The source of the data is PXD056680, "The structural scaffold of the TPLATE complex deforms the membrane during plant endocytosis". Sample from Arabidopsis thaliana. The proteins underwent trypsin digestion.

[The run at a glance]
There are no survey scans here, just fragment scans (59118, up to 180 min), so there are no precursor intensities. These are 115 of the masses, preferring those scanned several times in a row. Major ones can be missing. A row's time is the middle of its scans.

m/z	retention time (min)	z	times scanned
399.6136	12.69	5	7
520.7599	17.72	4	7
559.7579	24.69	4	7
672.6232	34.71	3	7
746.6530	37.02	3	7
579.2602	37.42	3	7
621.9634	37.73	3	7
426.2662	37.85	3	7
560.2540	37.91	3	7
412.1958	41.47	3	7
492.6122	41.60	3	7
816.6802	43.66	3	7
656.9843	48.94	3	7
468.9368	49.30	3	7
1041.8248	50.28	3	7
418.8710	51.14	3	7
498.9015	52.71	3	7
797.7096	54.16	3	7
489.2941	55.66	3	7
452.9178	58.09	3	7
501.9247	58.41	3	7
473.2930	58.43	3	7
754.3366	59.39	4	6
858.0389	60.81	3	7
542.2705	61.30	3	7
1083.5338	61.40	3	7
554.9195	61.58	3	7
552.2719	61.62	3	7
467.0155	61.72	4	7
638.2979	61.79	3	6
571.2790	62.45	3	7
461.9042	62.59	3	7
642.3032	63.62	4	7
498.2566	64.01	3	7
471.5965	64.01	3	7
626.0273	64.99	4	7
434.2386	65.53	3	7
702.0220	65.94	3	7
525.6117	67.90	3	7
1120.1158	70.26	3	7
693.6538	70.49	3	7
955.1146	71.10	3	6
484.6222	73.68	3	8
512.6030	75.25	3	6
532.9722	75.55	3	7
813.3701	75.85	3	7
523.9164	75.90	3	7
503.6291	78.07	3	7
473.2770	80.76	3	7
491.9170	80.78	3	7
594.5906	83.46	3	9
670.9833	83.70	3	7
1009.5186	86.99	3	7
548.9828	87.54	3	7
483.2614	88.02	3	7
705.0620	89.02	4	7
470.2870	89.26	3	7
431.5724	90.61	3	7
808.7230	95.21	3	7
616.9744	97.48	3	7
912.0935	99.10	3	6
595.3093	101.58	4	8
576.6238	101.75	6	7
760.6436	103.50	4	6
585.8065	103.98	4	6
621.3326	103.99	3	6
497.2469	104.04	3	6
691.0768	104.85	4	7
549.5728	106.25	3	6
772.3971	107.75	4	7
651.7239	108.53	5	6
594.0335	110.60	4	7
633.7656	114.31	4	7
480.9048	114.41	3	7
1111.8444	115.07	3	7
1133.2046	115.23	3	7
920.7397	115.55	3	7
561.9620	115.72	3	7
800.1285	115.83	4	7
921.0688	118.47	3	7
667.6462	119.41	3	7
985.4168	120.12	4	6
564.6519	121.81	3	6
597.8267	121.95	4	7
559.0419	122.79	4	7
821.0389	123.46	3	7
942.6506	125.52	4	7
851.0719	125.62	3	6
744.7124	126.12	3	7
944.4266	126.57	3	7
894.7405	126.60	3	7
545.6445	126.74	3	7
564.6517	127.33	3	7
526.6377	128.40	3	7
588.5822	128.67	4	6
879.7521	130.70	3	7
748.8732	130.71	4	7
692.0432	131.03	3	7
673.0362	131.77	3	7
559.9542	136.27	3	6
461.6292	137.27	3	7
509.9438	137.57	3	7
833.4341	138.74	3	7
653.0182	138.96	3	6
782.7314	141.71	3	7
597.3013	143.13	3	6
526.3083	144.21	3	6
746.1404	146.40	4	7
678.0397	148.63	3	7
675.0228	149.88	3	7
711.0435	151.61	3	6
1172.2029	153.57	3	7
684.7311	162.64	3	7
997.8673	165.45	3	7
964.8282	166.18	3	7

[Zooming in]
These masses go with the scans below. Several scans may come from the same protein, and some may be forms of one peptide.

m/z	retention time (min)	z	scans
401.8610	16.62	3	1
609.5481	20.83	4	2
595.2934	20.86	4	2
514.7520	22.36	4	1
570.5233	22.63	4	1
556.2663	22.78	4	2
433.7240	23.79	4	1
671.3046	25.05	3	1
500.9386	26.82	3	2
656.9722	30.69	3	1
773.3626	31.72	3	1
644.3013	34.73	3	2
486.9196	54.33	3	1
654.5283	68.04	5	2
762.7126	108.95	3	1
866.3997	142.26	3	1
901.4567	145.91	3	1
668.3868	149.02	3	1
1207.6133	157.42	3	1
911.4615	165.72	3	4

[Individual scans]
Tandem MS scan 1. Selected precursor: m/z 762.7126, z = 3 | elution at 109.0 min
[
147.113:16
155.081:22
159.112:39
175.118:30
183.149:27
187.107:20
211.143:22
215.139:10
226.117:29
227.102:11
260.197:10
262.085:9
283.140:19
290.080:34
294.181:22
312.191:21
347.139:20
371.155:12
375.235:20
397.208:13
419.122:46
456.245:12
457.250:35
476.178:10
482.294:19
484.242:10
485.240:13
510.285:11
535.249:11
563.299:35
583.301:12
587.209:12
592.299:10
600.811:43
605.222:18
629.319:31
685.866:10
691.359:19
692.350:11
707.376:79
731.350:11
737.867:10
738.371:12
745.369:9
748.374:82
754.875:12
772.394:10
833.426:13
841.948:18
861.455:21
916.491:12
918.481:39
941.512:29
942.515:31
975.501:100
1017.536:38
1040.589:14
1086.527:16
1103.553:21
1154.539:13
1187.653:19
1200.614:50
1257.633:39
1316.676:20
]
Proposed peptide: SVC[+57.0215]EEPITLGPQGGLGQGMSIR
Confidence in the match: 99%
Protein: Eukaryotic translation initiation factor 4G (EIF4G, Q76E23)
Assigned peaks: int. GP (155.081), a2 (159.112), y1 (175.118), int. PI-CO (183.149), b2 (187.107), int. PI (211.143), int. IT (215.139), int. PQ (226.117), int. EP (227.102), int. C[+57.0215]E-CO (262.085), int. GPQ (283.140), int. C[+57.0215]E (290.080), int. PIT-H2O (294.181), int. PIT (312.191), b3 (347.139), y3 (375.235), int. C[+57.0215]EE (419.122), b4 (476.178), int. PITLG (482.294), y5 (563.299), b5-H2O (587.209), y12-NH3++ (592.299), y12++ (600.811), b5 (605.222), y13++ (629.319), y14++ (685.866), y6 (691.359), y7-NH3 (731.350), y7 (748.374), y8 (861.455), y9 (918.481), y10 (975.501), b10 (1086.527), y11 (1103.553), y12 (1200.614), y13 (1257.633)

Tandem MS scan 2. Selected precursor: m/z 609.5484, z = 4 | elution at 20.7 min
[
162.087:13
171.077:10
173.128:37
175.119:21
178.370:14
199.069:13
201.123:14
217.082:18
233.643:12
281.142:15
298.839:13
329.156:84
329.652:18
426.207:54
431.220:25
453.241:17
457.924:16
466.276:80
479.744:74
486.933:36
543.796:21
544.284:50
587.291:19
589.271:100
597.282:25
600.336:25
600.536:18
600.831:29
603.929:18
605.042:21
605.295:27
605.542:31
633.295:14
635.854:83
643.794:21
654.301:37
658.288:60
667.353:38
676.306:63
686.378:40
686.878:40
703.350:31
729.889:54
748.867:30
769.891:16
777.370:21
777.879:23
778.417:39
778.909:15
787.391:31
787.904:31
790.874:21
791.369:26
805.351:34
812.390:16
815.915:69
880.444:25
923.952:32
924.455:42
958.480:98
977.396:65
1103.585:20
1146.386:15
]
Proposed peptide: RGDPYSEGDSTALKPH[+57.0215]SNPPPR
Confidence in the match: 90%
Protein: Eukaryotic translation initiation factor 4G (EIF4G, Q76E23)
Assigned peaks: y1 (175.119), int. SE-H2O (199.069), int. SE (217.082), y4++ (233.643), b3 (329.156), b6-H2O++ (329.652), b4 (426.207), y7++ (431.220), y12+++ (457.924), y4 (466.276), y8++ (479.744), y13+++ (486.933), y9++ (543.796), y15+++ (544.284), y16+++ (587.291), b5 (589.271), y10++ (600.336), parent-H2O++++ (605.042), parent-NH3++++ (605.295), parent-NH3++++ M+1 (605.542), y11++ (635.854), b6-H2O (658.288), y6 (667.353), b6 (676.306), y12++ (686.378), y12++ M+1 (686.878), y13++ (729.889), y14-H2O++ (778.417), y14-NH3++ (778.909), b7 (805.351), parent+++ (812.390), y15++ (815.915), y16++ (880.444), y17++ (923.952), y17++ M+1 (924.455), y8 (958.480), b9 (977.396)

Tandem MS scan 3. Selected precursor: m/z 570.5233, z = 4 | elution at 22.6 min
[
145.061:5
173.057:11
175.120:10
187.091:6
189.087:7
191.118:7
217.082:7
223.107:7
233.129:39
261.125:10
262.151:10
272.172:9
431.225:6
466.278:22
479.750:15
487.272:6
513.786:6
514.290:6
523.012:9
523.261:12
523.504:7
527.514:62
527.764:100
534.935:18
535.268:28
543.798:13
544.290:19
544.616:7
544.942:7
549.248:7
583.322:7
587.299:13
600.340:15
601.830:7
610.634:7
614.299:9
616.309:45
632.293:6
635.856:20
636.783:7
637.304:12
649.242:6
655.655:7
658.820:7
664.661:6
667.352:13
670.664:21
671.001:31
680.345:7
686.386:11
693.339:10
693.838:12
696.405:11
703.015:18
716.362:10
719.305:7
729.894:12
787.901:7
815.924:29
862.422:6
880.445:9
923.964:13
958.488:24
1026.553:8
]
Relative to scan 2, this peptide measures about 156.10 Da lighter. Recurring here: that scan's y11++, y12++, y13++, y15++, y15+++, y16++, y16+++ and y17++. Shifted by that mass: that scan's b3 to 173.057 (b2 here), b7 to 649.242 (b6 here).
Proposed peptide: GDPYSEGDSTALKPH[+57.0215]SNPPPR
Confidence in the match: 90%
Protein: Eukaryotic translation initiation factor 4G (EIF4G, Q76E23)
Assigned peaks: a2 (145.061), b2 (173.057), y1 (175.120), y2 (272.172), y7++ (431.225), y4 (466.278), y8++ (479.750), y19++++ (527.514), y19++++ M+1 (527.764), y9++ (543.798), y15+++ (544.290), y16+++ (587.299), y10++ (600.340), y17+++ (616.309), y11++ (635.856), b6 (649.242), y6 (667.352), y18+++ (670.664), y18+++ M+1 (671.001), y12++ (686.386), y19+++ (703.015), y13++ (729.894), y15++ (815.924), y16++ (880.445), y17++ (923.964), y8 (958.488)

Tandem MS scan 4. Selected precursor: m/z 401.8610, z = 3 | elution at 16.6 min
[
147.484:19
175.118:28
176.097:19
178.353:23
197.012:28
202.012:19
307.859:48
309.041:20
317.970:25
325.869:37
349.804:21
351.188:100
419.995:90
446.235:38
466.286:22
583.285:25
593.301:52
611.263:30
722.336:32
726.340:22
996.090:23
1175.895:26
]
Proposed peptide: RGHMEFSSPR
Confidence in the match: 99%
Protein: Eukaryotic translation initiation factor 4G (EIF4G, Q76E23)
Assigned peaks: y1 (175.118), b3++ (176.097), b3 (351.188), y4 (446.235), y5 (593.301), b5 (611.263), y6 (722.336)

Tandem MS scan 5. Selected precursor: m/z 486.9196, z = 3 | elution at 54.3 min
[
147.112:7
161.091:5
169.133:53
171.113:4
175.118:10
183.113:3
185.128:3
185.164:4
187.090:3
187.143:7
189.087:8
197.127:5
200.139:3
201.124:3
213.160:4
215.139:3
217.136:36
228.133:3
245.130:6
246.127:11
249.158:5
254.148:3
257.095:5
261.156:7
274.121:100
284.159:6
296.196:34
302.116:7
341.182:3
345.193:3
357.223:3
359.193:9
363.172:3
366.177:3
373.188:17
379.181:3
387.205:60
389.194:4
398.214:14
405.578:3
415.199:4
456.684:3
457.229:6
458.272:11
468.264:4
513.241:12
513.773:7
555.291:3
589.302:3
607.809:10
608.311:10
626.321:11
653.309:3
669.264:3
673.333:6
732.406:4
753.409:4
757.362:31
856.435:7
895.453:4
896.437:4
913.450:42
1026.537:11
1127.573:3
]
Proposed peptide: LMSTIGVMIDHNK
Confidence in the match: 99%
Protein: Eukaryotic translation initiation factor 4G (EIF4G, Q76E23)
Assigned peaks: y1 (147.112), a2 (217.136), b2 (245.130), y2 (261.156), int. STIG (359.193), int. IDH (366.177), y6++ (379.181), y3 (398.214), b4-H2O (415.199), y8++ (457.229), y4 (513.241), y9++ (513.773), y10-H2O++ (555.291), y11++ (607.809), y5-H2O (608.311), y5 (626.321), y12++ (673.333), y6 (757.362), y7 (856.435), y8-H2O (895.453), y8-NH3 (896.437), y8 (913.450), y9 (1026.537), y10 (1127.573)

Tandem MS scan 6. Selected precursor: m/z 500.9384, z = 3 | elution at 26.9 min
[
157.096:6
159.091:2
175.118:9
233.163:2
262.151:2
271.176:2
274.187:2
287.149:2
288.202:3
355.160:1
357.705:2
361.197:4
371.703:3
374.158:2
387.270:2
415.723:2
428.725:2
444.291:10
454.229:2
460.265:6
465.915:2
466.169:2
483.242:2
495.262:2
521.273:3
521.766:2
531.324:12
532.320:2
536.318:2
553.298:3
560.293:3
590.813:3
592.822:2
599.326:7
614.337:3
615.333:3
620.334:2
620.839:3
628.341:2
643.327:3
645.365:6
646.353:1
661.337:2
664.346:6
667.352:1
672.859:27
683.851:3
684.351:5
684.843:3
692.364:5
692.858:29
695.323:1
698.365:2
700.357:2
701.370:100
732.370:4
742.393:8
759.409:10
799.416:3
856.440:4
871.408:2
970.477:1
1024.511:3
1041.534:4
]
Proposed peptide: VGFRPGQGGNSGVLR
Confidence in the match: 99%
Protein: Eukaryotic translation initiation factor 4G (EIF4G, Q76E23)
Assigned peaks: b2 (157.096), y1 (175.118), y2-NH3 (271.176), y2 (288.202), int. GFR (361.197), b7++ (371.703), y3 (387.270), b9++ (428.725), y4 (444.291), b4 (460.265), parent-NH3+++ (495.262), y11++ (521.273), y5 (531.324), y12-NH3++ (590.813), y12++ (599.326), b6 (614.337), y6-NH3 (628.341), y6 (645.365), y13-NH3++ (664.346), y13++ (672.859), y14-H2O++ (692.364), y14-NH3++ (692.858), y14++ (701.370), b7 (742.393), y8 (759.409), b8 (799.416), b9 (856.440), b10 (970.477), y11-NH3 (1024.511), y11 (1041.534)

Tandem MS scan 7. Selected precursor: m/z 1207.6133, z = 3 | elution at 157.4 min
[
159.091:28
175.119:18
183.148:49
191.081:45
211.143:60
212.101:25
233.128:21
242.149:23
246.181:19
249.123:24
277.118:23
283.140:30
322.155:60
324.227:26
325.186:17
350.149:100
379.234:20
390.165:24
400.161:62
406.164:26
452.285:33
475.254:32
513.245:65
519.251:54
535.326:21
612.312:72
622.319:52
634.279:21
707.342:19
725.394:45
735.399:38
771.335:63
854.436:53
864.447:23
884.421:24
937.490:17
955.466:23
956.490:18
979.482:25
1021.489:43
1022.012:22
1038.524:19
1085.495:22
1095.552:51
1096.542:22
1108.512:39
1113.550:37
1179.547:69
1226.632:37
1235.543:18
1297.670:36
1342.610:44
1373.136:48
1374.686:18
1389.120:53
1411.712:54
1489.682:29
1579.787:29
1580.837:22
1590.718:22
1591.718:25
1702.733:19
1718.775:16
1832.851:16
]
Proposed peptide: FDHIVIETTGLANPAPIIQTFYAEDEIFNDVK
Confidence in the match: 99%
Protein: At1g15730/F7H2_7 (At1g15730, Q9LMR1)
Assigned peaks: int. PI-CO (183.148), int. PI (211.143), int. NP (212.101), int. IQ (242.149), y2 (246.181), int. TF (249.123), int. ANP (283.140), int. PII (324.227), int. PAPI (379.234), b3 (400.161), int. PIIQ (452.285), y4 (475.254), b4 (513.245), b5 (612.312), y5 (622.319), b6 (725.394), y6 (735.399), b7 (854.436), y7 (864.447), b8-H2O (937.490), y8 (979.482), y17++ (1021.489), b9-H2O (1038.524), b10-H2O (1095.552), y19-H2O++ (1096.542), y9 (1108.512), b10 (1113.550), y10 (1179.547), b11 (1226.632), b12 (1297.670), y11 (1342.610), b13 (1411.712), y12 (1489.682), b15 (1579.787), y13 (1590.718), y13 M+1 (1591.718), y14 (1718.775)

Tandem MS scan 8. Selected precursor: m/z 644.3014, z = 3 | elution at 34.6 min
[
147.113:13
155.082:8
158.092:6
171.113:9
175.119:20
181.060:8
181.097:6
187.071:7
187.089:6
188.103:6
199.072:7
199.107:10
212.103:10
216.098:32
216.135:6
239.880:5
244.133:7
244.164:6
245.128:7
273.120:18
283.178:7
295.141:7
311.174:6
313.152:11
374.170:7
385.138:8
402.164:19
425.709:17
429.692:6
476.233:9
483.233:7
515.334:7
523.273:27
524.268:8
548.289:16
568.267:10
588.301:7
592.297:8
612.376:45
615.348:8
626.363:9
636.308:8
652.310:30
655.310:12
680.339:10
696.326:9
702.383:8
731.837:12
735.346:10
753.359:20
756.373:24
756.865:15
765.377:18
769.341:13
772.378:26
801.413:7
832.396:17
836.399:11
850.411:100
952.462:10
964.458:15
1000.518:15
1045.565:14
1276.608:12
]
Proposed peptide: SQGEPGVGGPTNPTESFNR
Confidence in the match: 99%
Protein: a variant or close relative of Eukaryotic translation initiation factor 4G (EIF4G, Q76E23)
Assigned peaks: int. PG (155.082), y1-NH3 (158.092), int. PT-CO (171.113), y1 (175.119), int. PT-H2O (181.097), int. GE (187.071), a2 (188.103), b2-NH3 (199.072), int. PT (199.107), int. NP (212.103), b2 (216.098), a3 (245.128), b3 (273.120), int. PTN-H2O (295.141), int. PGVG (311.174), int. PTN (313.152), a4 (374.170), b4-NH3 (385.138), b4 (402.164), y7++ (425.709), y4 (523.273), y5 (652.310), b7 (655.310), y6-H2O (735.346), y6 (753.359), y15-H2O++ (756.373), y15-NH3++ (756.865), y15++ (765.377), b9 (769.341), y7-H2O (832.396), y7 (850.411), y8 (964.458), y12 (1276.608)

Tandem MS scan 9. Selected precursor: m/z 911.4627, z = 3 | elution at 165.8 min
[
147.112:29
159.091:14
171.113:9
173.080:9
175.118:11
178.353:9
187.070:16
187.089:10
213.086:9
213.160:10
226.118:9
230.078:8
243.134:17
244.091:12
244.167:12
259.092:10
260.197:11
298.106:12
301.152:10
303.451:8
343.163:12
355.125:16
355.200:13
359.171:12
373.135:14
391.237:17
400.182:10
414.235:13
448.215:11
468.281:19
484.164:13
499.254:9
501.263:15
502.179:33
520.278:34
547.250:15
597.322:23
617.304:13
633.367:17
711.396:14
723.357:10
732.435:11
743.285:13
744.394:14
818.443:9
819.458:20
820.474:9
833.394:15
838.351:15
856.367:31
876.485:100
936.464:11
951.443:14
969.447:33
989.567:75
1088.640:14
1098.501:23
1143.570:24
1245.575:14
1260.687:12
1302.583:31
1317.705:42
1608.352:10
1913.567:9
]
Proposed peptide: EGGEEPGSLIEFGLGGDVLGSVLEMIK
Confidence in the match: 99%
Protein: Eukaryotic translation initiation factor 4G (EIF4G, Q76E23)
Assigned peaks: y1 (147.112), int. GL (171.113), b2 (187.070), int. VL (213.160), int. GGD (230.078), int. IE (243.134), b3 (244.091), int. EE (259.092), y2 (260.197), int. LGGD (343.163), b4-H2O (355.125), int. PGSL (355.200), b4 (373.135), y3 (391.237), int. PGSLI (468.281), b5-H2O (484.164), b5 (502.179), y4 (520.278), int. PGSLIE (597.322), y5 (633.367), y6 (732.435), b8 (743.285), y7 (819.458), b9-H2O (838.351), b9 (856.367), y8 (876.485), b10-H2O (951.443), b10 (969.447), y9 (989.567), y10 (1088.640), b11 (1098.501), b12 (1245.575), y12 (1260.687), b13 (1302.583), y13 (1317.705)

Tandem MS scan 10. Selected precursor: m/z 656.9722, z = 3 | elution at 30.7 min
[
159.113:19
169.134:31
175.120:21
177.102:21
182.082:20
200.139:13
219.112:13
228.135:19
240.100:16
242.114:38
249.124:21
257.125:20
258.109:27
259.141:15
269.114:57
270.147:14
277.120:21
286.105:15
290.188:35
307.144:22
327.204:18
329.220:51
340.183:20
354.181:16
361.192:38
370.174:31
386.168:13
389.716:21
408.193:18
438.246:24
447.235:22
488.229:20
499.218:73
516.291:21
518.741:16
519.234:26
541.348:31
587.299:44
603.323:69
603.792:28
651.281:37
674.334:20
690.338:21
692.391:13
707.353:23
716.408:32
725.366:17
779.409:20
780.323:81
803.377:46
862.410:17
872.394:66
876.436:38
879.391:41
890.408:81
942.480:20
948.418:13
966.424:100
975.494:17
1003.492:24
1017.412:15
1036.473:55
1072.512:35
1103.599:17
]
Proposed peptide: RAEMVSESISVEDQTC[+57.0215]K
Confidence in the match: 99%
Protein: Eukaryotic translation initiation factor 4G (EIF4G, Q76E23)
Assigned peaks: y2 (307.144), y3 (408.193), b4 (488.229), b5 (587.299), y5 (651.281), b6 (674.334), y6 (780.323), b7 (803.377), a8 (862.410), b8-H2O (872.394), y7 (879.391), b8 (890.408), y8-H2O (948.418), y8 (966.424), a9 (975.494), b9 (1003.492), b10-H2O (1072.512)

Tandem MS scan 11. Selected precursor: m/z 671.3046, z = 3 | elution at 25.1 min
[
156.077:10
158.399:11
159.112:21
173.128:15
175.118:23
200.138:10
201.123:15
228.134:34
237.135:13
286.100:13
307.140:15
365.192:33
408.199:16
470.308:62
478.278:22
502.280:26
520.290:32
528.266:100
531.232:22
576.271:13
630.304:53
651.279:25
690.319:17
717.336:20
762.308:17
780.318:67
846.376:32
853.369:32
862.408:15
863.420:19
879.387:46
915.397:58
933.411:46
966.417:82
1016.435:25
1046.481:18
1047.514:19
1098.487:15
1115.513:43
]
Relative to scan 10, the neutral mass is about 43.00 Da heavier. Shared peaks include scan 10's y2, y3, y5, y6, y7 and y8. Moved by the same mass: that scan's b4 to 531.232, b5 to 630.304, b6 to 717.336, b7 to 846.376, b8 to 933.411.
Proposed peptide: [+43.0058]-RAEMVSESISVEDQTC[+57.0215]K
Confidence in the match: 60%
Not ruled out: something unlisted, 40%
Protein: Eukaryotic translation initiation factor 4G (EIF4G, Q76E23), if the peptide is right
Assigned peaks: int. SI-CO (173.128), int. SI (201.123), y2 (307.140), y3 (408.199), b4 (531.232), b5 (630.304), y5 (651.279), b6 (717.336), y6-H2O (762.308), y6 (780.318), b7 (846.376), y7 (879.387), b8-H2O (915.397), b8 (933.411), y8 (966.417), b9 (1046.481), b10-H2O (1115.513)

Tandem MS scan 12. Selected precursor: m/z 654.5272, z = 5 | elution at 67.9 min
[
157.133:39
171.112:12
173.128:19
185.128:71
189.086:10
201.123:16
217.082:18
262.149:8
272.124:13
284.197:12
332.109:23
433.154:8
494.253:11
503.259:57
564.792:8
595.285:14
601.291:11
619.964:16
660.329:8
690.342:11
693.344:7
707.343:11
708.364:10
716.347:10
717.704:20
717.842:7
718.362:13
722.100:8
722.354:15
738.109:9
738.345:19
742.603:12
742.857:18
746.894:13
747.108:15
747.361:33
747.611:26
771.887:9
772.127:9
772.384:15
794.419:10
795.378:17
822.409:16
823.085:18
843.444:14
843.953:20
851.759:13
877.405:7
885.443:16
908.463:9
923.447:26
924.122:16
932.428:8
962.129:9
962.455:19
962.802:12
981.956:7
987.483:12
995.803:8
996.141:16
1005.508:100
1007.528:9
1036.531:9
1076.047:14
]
Proposed peptide: LAVTDDTSSDLPHSTHVLSSTVPLGHSETHK
Confidence in the match: 99%
Protein: Eukaryotic translation initiation factor 4G (EIF4G, Q76E23)
Assigned peaks: a2 (157.133), int. AV (171.112), int. VT-CO (173.128), b2 (185.128), int. TS (189.086), int. VT (201.123), int. TD (217.082), b3 (284.197), int. TDD (332.109), int. TDDT (433.154), y9-H2O++ (494.253), y9++ (503.259), y5 (601.291), y13++ (690.342), b7 (716.347), y20+++ (717.704), b21+++ (722.354), y6 (738.345), y14++ (746.894), y7 (795.378), y24+++ (851.759), y25+++ (885.443), y8 (908.463), b28+++ (962.129), b28+++ M+1 (962.455), y9-H2O (987.483), b29+++ (995.803), b29+++ M+1 (996.141), y9 (1005.508), y20++ (1076.047)

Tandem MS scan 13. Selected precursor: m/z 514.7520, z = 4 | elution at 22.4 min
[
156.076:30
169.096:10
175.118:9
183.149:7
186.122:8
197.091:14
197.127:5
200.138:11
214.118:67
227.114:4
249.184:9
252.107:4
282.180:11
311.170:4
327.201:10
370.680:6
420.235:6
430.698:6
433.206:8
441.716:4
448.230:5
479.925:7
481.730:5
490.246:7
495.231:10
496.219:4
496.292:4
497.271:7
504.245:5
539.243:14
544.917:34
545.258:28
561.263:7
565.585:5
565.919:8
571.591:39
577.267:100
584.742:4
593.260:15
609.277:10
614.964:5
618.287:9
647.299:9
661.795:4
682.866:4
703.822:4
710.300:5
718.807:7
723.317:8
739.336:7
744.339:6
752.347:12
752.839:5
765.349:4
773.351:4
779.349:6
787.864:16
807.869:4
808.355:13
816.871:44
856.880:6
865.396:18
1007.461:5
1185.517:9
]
Proposed peptide: VNLPPVNHPNNHNNGPNAH
Confidence in the match: 99%
Protein: Eukaryotic translation initiation factor 4G (EIF4G, Q76E23)
Assigned peaks: y1 (156.076), a2 (186.122), b2-NH3 (197.091), int. PV (197.127), b2 (214.118), y2 (227.114), int. NH (252.107), int. PVN (311.170), b3 (327.201), y8++ (430.698), y16++++ (433.206), int. PVNH (448.230), y5 (495.231), y15+++ (544.917), y16+++ (577.267), y11-NH3++ (584.742), y11++ (593.260), y6 (609.277), y17+++ (614.964), y12++ (661.795), y13-NH3++ (710.300), y13++ (718.807), y7 (723.317), y15-NH3++ (808.355), y15++ (816.871), y16-NH3++ (856.880), y16++ (865.396), y11 (1185.517)

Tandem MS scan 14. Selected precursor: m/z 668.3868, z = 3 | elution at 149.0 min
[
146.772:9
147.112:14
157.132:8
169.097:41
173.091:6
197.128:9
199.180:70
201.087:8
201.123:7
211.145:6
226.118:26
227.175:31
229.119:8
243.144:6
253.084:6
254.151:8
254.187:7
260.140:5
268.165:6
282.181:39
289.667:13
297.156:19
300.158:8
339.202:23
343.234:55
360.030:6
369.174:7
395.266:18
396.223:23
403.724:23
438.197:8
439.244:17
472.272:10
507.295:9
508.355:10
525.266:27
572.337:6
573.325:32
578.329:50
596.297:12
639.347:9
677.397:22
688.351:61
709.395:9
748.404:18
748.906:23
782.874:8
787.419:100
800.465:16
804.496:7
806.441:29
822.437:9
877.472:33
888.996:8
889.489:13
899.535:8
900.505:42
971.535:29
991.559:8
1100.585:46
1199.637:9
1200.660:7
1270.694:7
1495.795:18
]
Proposed peptide: LLPAIPQAVEAIVDTEPVK
Confidence in the match: 99%
Protein: Eukaryotic translation initiation factor 4G (EIF4G, Q76E23)
Assigned peaks: y1 (147.112), int. PA (169.097), int. EA-CO (173.091), int. PV (197.128), a2 (199.180), int. EA (201.087), int. VE-CO (201.123), int. LP (211.145), int. PQ (226.118), b2 (227.175), int. VE (229.119), int. LPA (282.181), int. PQA (297.156), int. AVE (300.158), int. IPQ (339.202), y3 (343.234), b4 (395.266), int. PQAV (396.223), y4 (472.272), int. PAIPQ (507.295), b5 (508.355), int. PQAVE (525.266), y5 (573.325), int. PAIPQA (578.329), y6 (688.351), y14++ (748.404), y14++ M+1 (748.906), y7 (787.419), b8 (804.496), y17++ (888.996), y17++ M+1 (889.489), y8 (900.505), y9 (971.535), y10 (1100.585), y11 (1199.637), y12 (1270.694), y14 (1495.795)

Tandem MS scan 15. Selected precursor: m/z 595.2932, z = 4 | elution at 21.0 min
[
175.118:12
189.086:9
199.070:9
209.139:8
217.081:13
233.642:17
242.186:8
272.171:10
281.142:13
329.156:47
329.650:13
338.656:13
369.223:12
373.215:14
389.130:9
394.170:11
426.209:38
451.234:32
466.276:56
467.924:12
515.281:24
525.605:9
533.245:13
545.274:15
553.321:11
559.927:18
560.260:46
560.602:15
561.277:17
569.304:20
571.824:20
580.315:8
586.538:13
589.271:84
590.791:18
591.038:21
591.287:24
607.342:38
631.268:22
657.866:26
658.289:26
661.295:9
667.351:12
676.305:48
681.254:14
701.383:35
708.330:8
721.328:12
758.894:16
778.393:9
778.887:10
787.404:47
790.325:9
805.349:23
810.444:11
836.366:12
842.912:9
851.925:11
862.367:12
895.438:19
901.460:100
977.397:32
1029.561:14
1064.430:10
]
Against scan 2, this peptide measures about 57.02 Da lighter. Shared peaks include scan 2's b5, b6, b7, b9, y1, y4, y4++ and y6. Shifted by that mass, divided by the ion's charge: scan 2's y8 to 901.460, y8++ to 451.234, y9++ to 515.281, y10++ to 571.824, y11++ to 607.342.
Proposed peptide: RGDPYSEGDSTALKPHSNPPPR
Confidence in the match: 99%
Protein: Eukaryotic translation initiation factor 4G (EIF4G, Q76E23)
Assigned peaks: y1 (175.118), int. ST (189.086), int. SE-H2O (199.070), int. SE (217.081), y4++ (233.642), int. LK (242.186), y2 (272.171), b3 (329.156), b6-H2O++ (329.650), b6++ (338.656), y3 (369.223), int. SEGD (389.130), b7-H2O++ (394.170), b4 (426.209), y8++ (451.234), y4 (466.276), y13+++ (467.924), y9++ (515.281), int. PHSNP (533.245), a5 (561.277), y10++ (571.824), y5 (580.315), b5 (589.271), parent-H2O++++ (590.791), parent-NH3++++ (591.038), parent-NH3++++ M+1 (591.287), y11++ (607.342), y12++ (657.866), b6-H2O (658.289), y6 (667.351), b6 (676.305), y13++ (701.383), y14++ (758.894), y15-H2O++ (778.393), y15-NH3++ (778.887), y15++ (787.404), b7 (805.349), y16++ (851.925), b8 (862.367), y17++ (895.438), y8 (901.460), b9 (977.397), y9 (1029.561), b10 (1064.430)

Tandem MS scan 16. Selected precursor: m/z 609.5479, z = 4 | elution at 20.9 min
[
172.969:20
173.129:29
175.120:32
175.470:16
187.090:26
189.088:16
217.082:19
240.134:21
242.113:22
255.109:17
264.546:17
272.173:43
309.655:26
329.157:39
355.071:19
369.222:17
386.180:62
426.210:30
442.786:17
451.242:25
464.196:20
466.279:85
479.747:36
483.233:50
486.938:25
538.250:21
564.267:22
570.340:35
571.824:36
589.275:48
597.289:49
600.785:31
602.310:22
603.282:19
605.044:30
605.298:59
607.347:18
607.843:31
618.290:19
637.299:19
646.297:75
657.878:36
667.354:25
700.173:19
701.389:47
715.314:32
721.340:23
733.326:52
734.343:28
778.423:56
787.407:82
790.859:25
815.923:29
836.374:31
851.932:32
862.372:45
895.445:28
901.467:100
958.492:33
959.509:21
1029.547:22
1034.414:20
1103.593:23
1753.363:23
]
Proposed peptide: [+57.0215]-RGDPYSEGDSTALKPHSNPPPR
Confidence in the match: 35%
Not ruled out: RGD[+57.0215]PYSEGDSTALKPHSNPPPR, 20%; something unlisted, 45%
Too few site-determining ions to place the modification firmly.
Protein: Eukaryotic translation initiation factor 4G (EIF4G, Q76E23), if the peptide is right
Assigned peaks, assuming the first: y1 (175.120), int. ST (189.088), int. SE (217.082), y2 (272.173), y3 (369.222), b3 (386.180), y8++ (451.242), y4 (466.279), b4 (483.233), y10++ (571.824), y17+++ (597.289), parent-H2O++++ (605.044), parent-NH3++++ (605.298), y11++ (607.347), b5 (646.297), y12++ (657.878), y6 (667.354), y13++ (701.389), b6-H2O (715.314), b6 (733.326), y15++ (787.407), y16++ (851.932), b7 (862.372), y17++ (895.445), y8 (901.467), y9 (1029.547), b9 (1034.414)

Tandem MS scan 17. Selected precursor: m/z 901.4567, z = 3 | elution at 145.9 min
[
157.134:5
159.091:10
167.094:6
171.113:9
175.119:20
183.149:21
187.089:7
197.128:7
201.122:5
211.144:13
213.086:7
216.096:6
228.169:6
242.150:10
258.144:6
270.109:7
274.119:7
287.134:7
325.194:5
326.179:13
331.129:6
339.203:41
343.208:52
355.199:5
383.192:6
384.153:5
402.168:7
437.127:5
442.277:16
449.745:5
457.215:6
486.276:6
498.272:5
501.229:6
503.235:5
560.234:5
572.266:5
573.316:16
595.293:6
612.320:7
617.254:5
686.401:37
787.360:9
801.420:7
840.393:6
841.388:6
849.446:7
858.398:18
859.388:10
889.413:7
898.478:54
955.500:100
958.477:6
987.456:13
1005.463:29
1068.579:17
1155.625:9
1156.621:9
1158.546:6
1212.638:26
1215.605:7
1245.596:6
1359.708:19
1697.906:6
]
Proposed peptide: VAASGDASQAFPLQFGSLGPDLMVPAR
Confidence in the match: 99%
Protein: Eukaryotic translation initiation factor 4G (EIF4G, Q76E23)
Assigned peaks: b2 (171.113), y1 (175.119), int. PL-CO (183.149), int. VP (197.128), int. SL (201.122), int. PL (211.144), int. PD (213.086), int. SQ (216.096), b3 (242.150), int. GSL (258.144), int. GPD (270.109), int. ASQ (287.134), y3-NH3 (326.179), int. PLQ (339.203), y3 (343.208), int. SLGP (355.199), int. LGPD (383.192), y4 (442.277), y8++ (449.745), b6 (501.229), b7 (572.266), y5 (573.316), y6 (686.401), b9 (787.360), y7 (801.420), b10-H2O (840.393), y16++ (849.446), b10 (858.398), y8 (898.478), y9 (955.500), b11-H2O (987.456), b11 (1005.463), y10 (1068.579), y11 (1155.625), y11 M+1 (1156.621), y12 (1212.638), b13 (1215.605), y13 (1359.708), y16 (1697.906)

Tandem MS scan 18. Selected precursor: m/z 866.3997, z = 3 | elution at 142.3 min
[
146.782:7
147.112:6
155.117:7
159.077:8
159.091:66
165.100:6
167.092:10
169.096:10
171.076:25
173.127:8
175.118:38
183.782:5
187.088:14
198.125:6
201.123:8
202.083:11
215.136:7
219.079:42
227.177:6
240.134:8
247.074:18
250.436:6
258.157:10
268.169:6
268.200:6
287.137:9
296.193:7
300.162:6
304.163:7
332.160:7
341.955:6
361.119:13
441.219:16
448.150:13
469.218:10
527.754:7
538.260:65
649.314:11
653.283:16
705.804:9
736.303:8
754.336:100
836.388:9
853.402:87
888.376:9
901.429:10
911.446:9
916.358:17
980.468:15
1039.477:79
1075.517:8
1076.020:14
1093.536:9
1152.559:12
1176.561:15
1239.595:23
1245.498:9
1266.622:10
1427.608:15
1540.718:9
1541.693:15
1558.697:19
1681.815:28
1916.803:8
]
Proposed peptide: DMNSPAYHPTMISLWVTDSFER
Confidence in the match: 99%
Protein: Eukaryotic translation initiation factor 4G (EIF4G, Q76E23)
Assigned peaks: imm W (159.091), int. PA (169.096), int. IS-CO (173.127), y1 (175.118), int. IS (201.123), int. NS (202.083), a2 (219.079), b2 (247.074), y2-NH3 (287.137), y2 (304.163), int. PAY (332.160), b3 (361.119), b4 (448.150), int. PAYH (469.218), y4 (538.260), y5 (653.283), y6 (754.336), y7 (853.402), y15-NH3++ (901.429), b8 (916.358), y8 (1039.477), y18++ (1075.517), y18++ M+1 (1076.020), y9 (1152.559), y10 (1239.595), b11 (1245.498), b13-H2O (1427.608), b14 (1558.697), y14 (1681.815)

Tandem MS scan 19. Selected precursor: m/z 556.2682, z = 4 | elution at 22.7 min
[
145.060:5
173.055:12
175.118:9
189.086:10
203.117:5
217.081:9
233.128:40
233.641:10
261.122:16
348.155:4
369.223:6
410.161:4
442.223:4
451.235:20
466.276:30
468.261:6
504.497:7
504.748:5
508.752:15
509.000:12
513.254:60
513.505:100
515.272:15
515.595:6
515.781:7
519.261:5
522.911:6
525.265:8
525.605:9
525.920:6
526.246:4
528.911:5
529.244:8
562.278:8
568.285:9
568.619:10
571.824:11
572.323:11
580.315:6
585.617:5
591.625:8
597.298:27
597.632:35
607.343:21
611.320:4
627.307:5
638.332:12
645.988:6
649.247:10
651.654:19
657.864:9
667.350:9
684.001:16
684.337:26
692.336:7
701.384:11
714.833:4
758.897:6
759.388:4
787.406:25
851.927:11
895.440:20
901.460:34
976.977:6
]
Against scan 3, the neutral mass is about 57.02 Da lighter. The peaks in common include that scan's b2, b6, y1, y4 and y6. Moved by the same mass, divided by the ion's charge: scan 3's y8 to 901.460, y8++ to 451.235, y10++ to 571.824, y11++ to 607.343, y12++ to 657.864.
Proposed peptide: GDPYSEGDSTALKPHSNPPPR
Confidence in the match: 99%
Protein: Eukaryotic translation initiation factor 4G (EIF4G, Q76E23)
Assigned peaks: a2 (145.060), b2 (173.055), y1 (175.118), int. ST (189.086), int. SE (217.081), int. PY-CO (233.128), y4++ (233.641), int. PY (261.122), int. PYS (348.155), y3 (369.223), y8-H2O++ (442.223), y8++ (451.235), y4 (466.276), y19++++ (513.254), y19++++ M+1 (513.505), y16+++ (568.285), y16+++ M+1 (568.619), y10++ (571.824), y10++ M+1 (572.323), y5 (580.315), y17+++ (597.298), y17+++ M+1 (597.632), y11++ (607.343), b6 (649.247), y18+++ (651.654), y12++ (657.864), y6 (667.350), y19+++ (684.001), y19+++ M+1 (684.337), y13++ (701.384), y14++ (758.897), y15++ (787.406), y16++ (851.927), y17++ (895.440), y8 (901.460), y18++ (976.977)

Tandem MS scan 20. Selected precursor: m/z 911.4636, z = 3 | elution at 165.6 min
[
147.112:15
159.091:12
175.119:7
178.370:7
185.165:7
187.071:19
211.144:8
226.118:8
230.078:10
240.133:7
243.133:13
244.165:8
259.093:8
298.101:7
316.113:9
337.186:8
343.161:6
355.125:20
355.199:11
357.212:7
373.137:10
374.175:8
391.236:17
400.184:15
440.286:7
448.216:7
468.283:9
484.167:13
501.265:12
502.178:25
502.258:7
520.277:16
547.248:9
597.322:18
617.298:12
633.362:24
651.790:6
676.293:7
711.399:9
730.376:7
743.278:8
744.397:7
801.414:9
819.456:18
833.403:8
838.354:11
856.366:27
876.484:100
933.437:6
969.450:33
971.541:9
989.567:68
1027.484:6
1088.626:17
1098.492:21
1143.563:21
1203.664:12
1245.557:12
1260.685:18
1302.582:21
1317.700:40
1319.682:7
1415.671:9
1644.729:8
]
The same precursor as scan 9 and at about the same time. Recurring here: that scan's y4, y5, y7, y8, y9, y10, y12 and y13.
Proposed peptide: EGGEEPGSLIEFGLGGDVLGSVLEMIK
Confidence in the match: 98%
Protein: Eukaryotic translation initiation factor 4G (EIF4G, Q76E23)
Assigned peaks: y1 (147.112), b2 (187.071), int. GGD (230.078), int. IE (243.133), int. EE (259.093), int. GEE-H2O (298.101), int. GEE (316.113), int. LGGD (343.161), b4-H2O (355.125), int. PGSL (355.199), int. VLGS (357.212), b4 (373.137), int. LEM (374.175), y3 (391.236), int. PGSLI (468.283), b5-H2O (484.167), b5 (502.178), y4 (520.277), int. PGSLIE (597.322), y5 (633.362), b8 (743.278), y7 (819.456), b9-H2O (838.354), b9 (856.366), y8 (876.484), b10 (969.450), y9 (989.567), y10 (1088.626), b11 (1098.492), y11 (1203.664), b12 (1245.557), y12 (1260.685), b13 (1302.582), y13 (1317.700), b14 (1415.671), b17 (1644.729)

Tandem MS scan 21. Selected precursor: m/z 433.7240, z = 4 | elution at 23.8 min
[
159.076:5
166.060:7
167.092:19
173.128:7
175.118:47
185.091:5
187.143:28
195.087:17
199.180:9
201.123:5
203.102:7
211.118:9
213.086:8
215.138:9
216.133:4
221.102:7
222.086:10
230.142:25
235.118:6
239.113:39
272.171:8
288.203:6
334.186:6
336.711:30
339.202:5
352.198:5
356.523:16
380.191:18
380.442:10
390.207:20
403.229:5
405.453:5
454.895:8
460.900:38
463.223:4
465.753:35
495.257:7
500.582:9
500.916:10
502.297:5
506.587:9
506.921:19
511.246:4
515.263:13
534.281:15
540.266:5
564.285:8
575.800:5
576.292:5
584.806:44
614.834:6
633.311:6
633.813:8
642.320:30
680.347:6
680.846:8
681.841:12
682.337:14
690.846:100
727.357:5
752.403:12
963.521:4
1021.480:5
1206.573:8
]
Proposed peptide: ITHPDTHEELRLDR
Confidence in the match: 99%
Protein: Eukaryotic translation initiation factor 4G (EIF4G, Q76E23)
Assigned peaks: y1 (175.118), int. PD-CO (185.091), a2 (187.143), int. TH-CO (211.118), int. PD (213.086), b2 (215.138), int. TH-H2O (221.102), int. HP (235.118), int. TH (239.113), b3-H2O (334.186), y5++ (336.711), b3 (352.198), y8+++ (356.523), y12++++ (380.191), y12++++ M+1 (380.442), y9+++ (390.207), y3 (403.229), y13++++ (405.453), y11+++ (460.900), y7++ (465.753), y12+++ (506.587), y8++ (534.281), y13+++ (540.266), y9-H2O++ (575.800), y9-NH3++ (576.292), y9++ (584.806), y10-H2O++ (633.311), y10-H2O++ M+1 (633.813), y10++ (642.320), y11-H2O++ (681.841), y11-NH3++ (682.337), y11++ (690.846)

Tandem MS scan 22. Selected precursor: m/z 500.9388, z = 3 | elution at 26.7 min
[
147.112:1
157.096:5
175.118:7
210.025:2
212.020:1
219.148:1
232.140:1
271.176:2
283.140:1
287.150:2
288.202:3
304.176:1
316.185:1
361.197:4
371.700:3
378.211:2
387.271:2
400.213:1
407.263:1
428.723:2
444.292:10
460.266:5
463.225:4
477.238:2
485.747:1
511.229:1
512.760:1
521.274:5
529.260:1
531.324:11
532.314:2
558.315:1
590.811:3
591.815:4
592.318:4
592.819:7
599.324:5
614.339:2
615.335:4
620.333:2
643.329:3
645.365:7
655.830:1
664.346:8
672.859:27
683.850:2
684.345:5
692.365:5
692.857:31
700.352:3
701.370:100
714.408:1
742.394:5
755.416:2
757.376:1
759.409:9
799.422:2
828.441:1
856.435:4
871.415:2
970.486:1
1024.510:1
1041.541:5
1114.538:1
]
Same precursor as scan 6 and at about the same time. The peaks in common include that scan's y5, y6, y8, y11, y11++, y12++, y13++ and y14++.
Proposed peptide: VGFRPGQGGNSGVLR
Confidence in the match: 99%
Protein: Eukaryotic translation initiation factor 4G (EIF4G, Q76E23)
Assigned peaks: b2 (157.096), y1 (175.118), y2-NH3 (271.176), int. PGQ (283.140), y2 (288.202), int. FR (304.176), int. GFR (361.197), b7++ (371.700), y3 (387.271), b8++ (400.213), b9++ (428.723), y4 (444.292), b4 (460.266), b10++ (485.747), y11-NH3++ (512.760), y11++ (521.274), b11++ (529.260), y5 (531.324), y12-NH3++ (590.811), y12++ (599.324), b6 (614.339), y6 (645.365), y13-NH3++ (664.346), y13++ (672.859), y14-H2O++ (692.365), y14-NH3++ (692.857), y14++ (701.370), b7 (742.394), y8 (759.409), b8 (799.422), a9 (828.441), b9 (856.435), b10 (970.486), y11-NH3 (1024.510), y11 (1041.541), b12 (1114.538)

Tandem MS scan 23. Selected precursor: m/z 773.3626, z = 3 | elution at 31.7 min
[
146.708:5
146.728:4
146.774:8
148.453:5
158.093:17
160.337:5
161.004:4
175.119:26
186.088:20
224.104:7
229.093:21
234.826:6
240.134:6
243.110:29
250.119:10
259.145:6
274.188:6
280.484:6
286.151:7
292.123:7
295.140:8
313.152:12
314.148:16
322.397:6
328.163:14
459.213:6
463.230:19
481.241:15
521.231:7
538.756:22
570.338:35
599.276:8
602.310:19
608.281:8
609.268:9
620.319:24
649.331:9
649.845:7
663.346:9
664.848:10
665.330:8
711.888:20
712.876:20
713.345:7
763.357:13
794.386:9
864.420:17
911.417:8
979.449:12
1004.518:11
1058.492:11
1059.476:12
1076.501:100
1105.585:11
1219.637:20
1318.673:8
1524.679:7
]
Proposed peptide: [+57.0215]-GAGAPGSAPAPSTYPDNSSLSSNR
Confidence in the match: 40%
Not ruled out: something unlisted, 60%
Protein: Eukaryotic translation initiation factor 4G (EIF4G, Q76E23), if the peptide is right
Assigned peaks: a2 (158.093), y1 (175.119), b2 (186.088), int. APA (240.134), b3 (243.110), a4 (286.151), int. APGS (313.152), b4 (314.148), y4 (463.230), int. PGSAPA (481.241), y10++ (538.756), b8-H2O (608.281), y6 (663.346), b10 (794.386), y8 (864.420), y9 (979.449), y10-H2O (1058.492), y10-NH3 (1059.476), y10 (1076.501)

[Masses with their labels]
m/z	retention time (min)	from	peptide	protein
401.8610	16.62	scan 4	RGHMEFSSPR	EIF4G
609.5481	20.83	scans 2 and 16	RGDPYSEGDSTALKPH[+57.0215]SNPPPR	EIF4G
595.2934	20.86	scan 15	RGDPYSEGDSTALKPHSNPPPR	EIF4G
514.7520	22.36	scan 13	VNLPPVNHPNNHNNGPNAH	EIF4G
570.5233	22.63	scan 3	GDPYSEGDSTALKPH[+57.0215]SNPPPR	EIF4G
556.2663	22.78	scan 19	GDPYSEGDSTALKPHSNPPPR	EIF4G
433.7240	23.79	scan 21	ITHPDTHEELRLDR	EIF4G
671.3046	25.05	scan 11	[+43.0058]-RAEMVSESISVEDQTC[+57.0215]K (uncertain)	EIF4G, if the peptide is right
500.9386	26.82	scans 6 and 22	VGFRPGQGGNSGVLR	EIF4G
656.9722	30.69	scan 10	RAEMVSESISVEDQTC[+57.0215]K	EIF4G
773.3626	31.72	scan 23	[+57.0215]-GAGAPGSAPAPSTYPDNSSLSSNR (only a guess)	EIF4G, if the peptide is right
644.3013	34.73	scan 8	SQGEPGVGGPTNPTESFNR	a variant or close relative of EIF4G
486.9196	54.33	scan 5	LMSTIGVMIDHNK	EIF4G
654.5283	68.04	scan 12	LAVTDDTSSDLPHSTHVLSSTVPLGHSETHK	EIF4G
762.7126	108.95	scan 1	SVC[+57.0215]EEPITLGPQGGLGQGMSIR	EIF4G
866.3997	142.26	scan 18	DMNSPAYHPTMISLWVTDSFER	EIF4G
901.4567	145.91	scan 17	VAASGDASQAFPLQFGSLGPDLMVPAR	EIF4G
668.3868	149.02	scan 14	LLPAIPQAVEAIVDTEPVK	EIF4G
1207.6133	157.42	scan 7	FDHIVIETTGLANPAPIIQTFYAEDEIFNDVK	At1g15730/F7H2_7 (Q9LMR1)
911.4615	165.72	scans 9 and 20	EGGEEPGSLIEFGLGGDVLGSVLEMIK	EIF4G

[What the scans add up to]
- Scans 1, 2, 3, 4, 5, 6, 8, 9, 10, 12, 13, 14, 15, 17, 18, 19, 20, 21 and 22: 15 peptides of Eukaryotic translation initiation factor 4G (EIF4G, Q76E23) or of its close relatives. Scans 11, 16 and 23 may belong here too.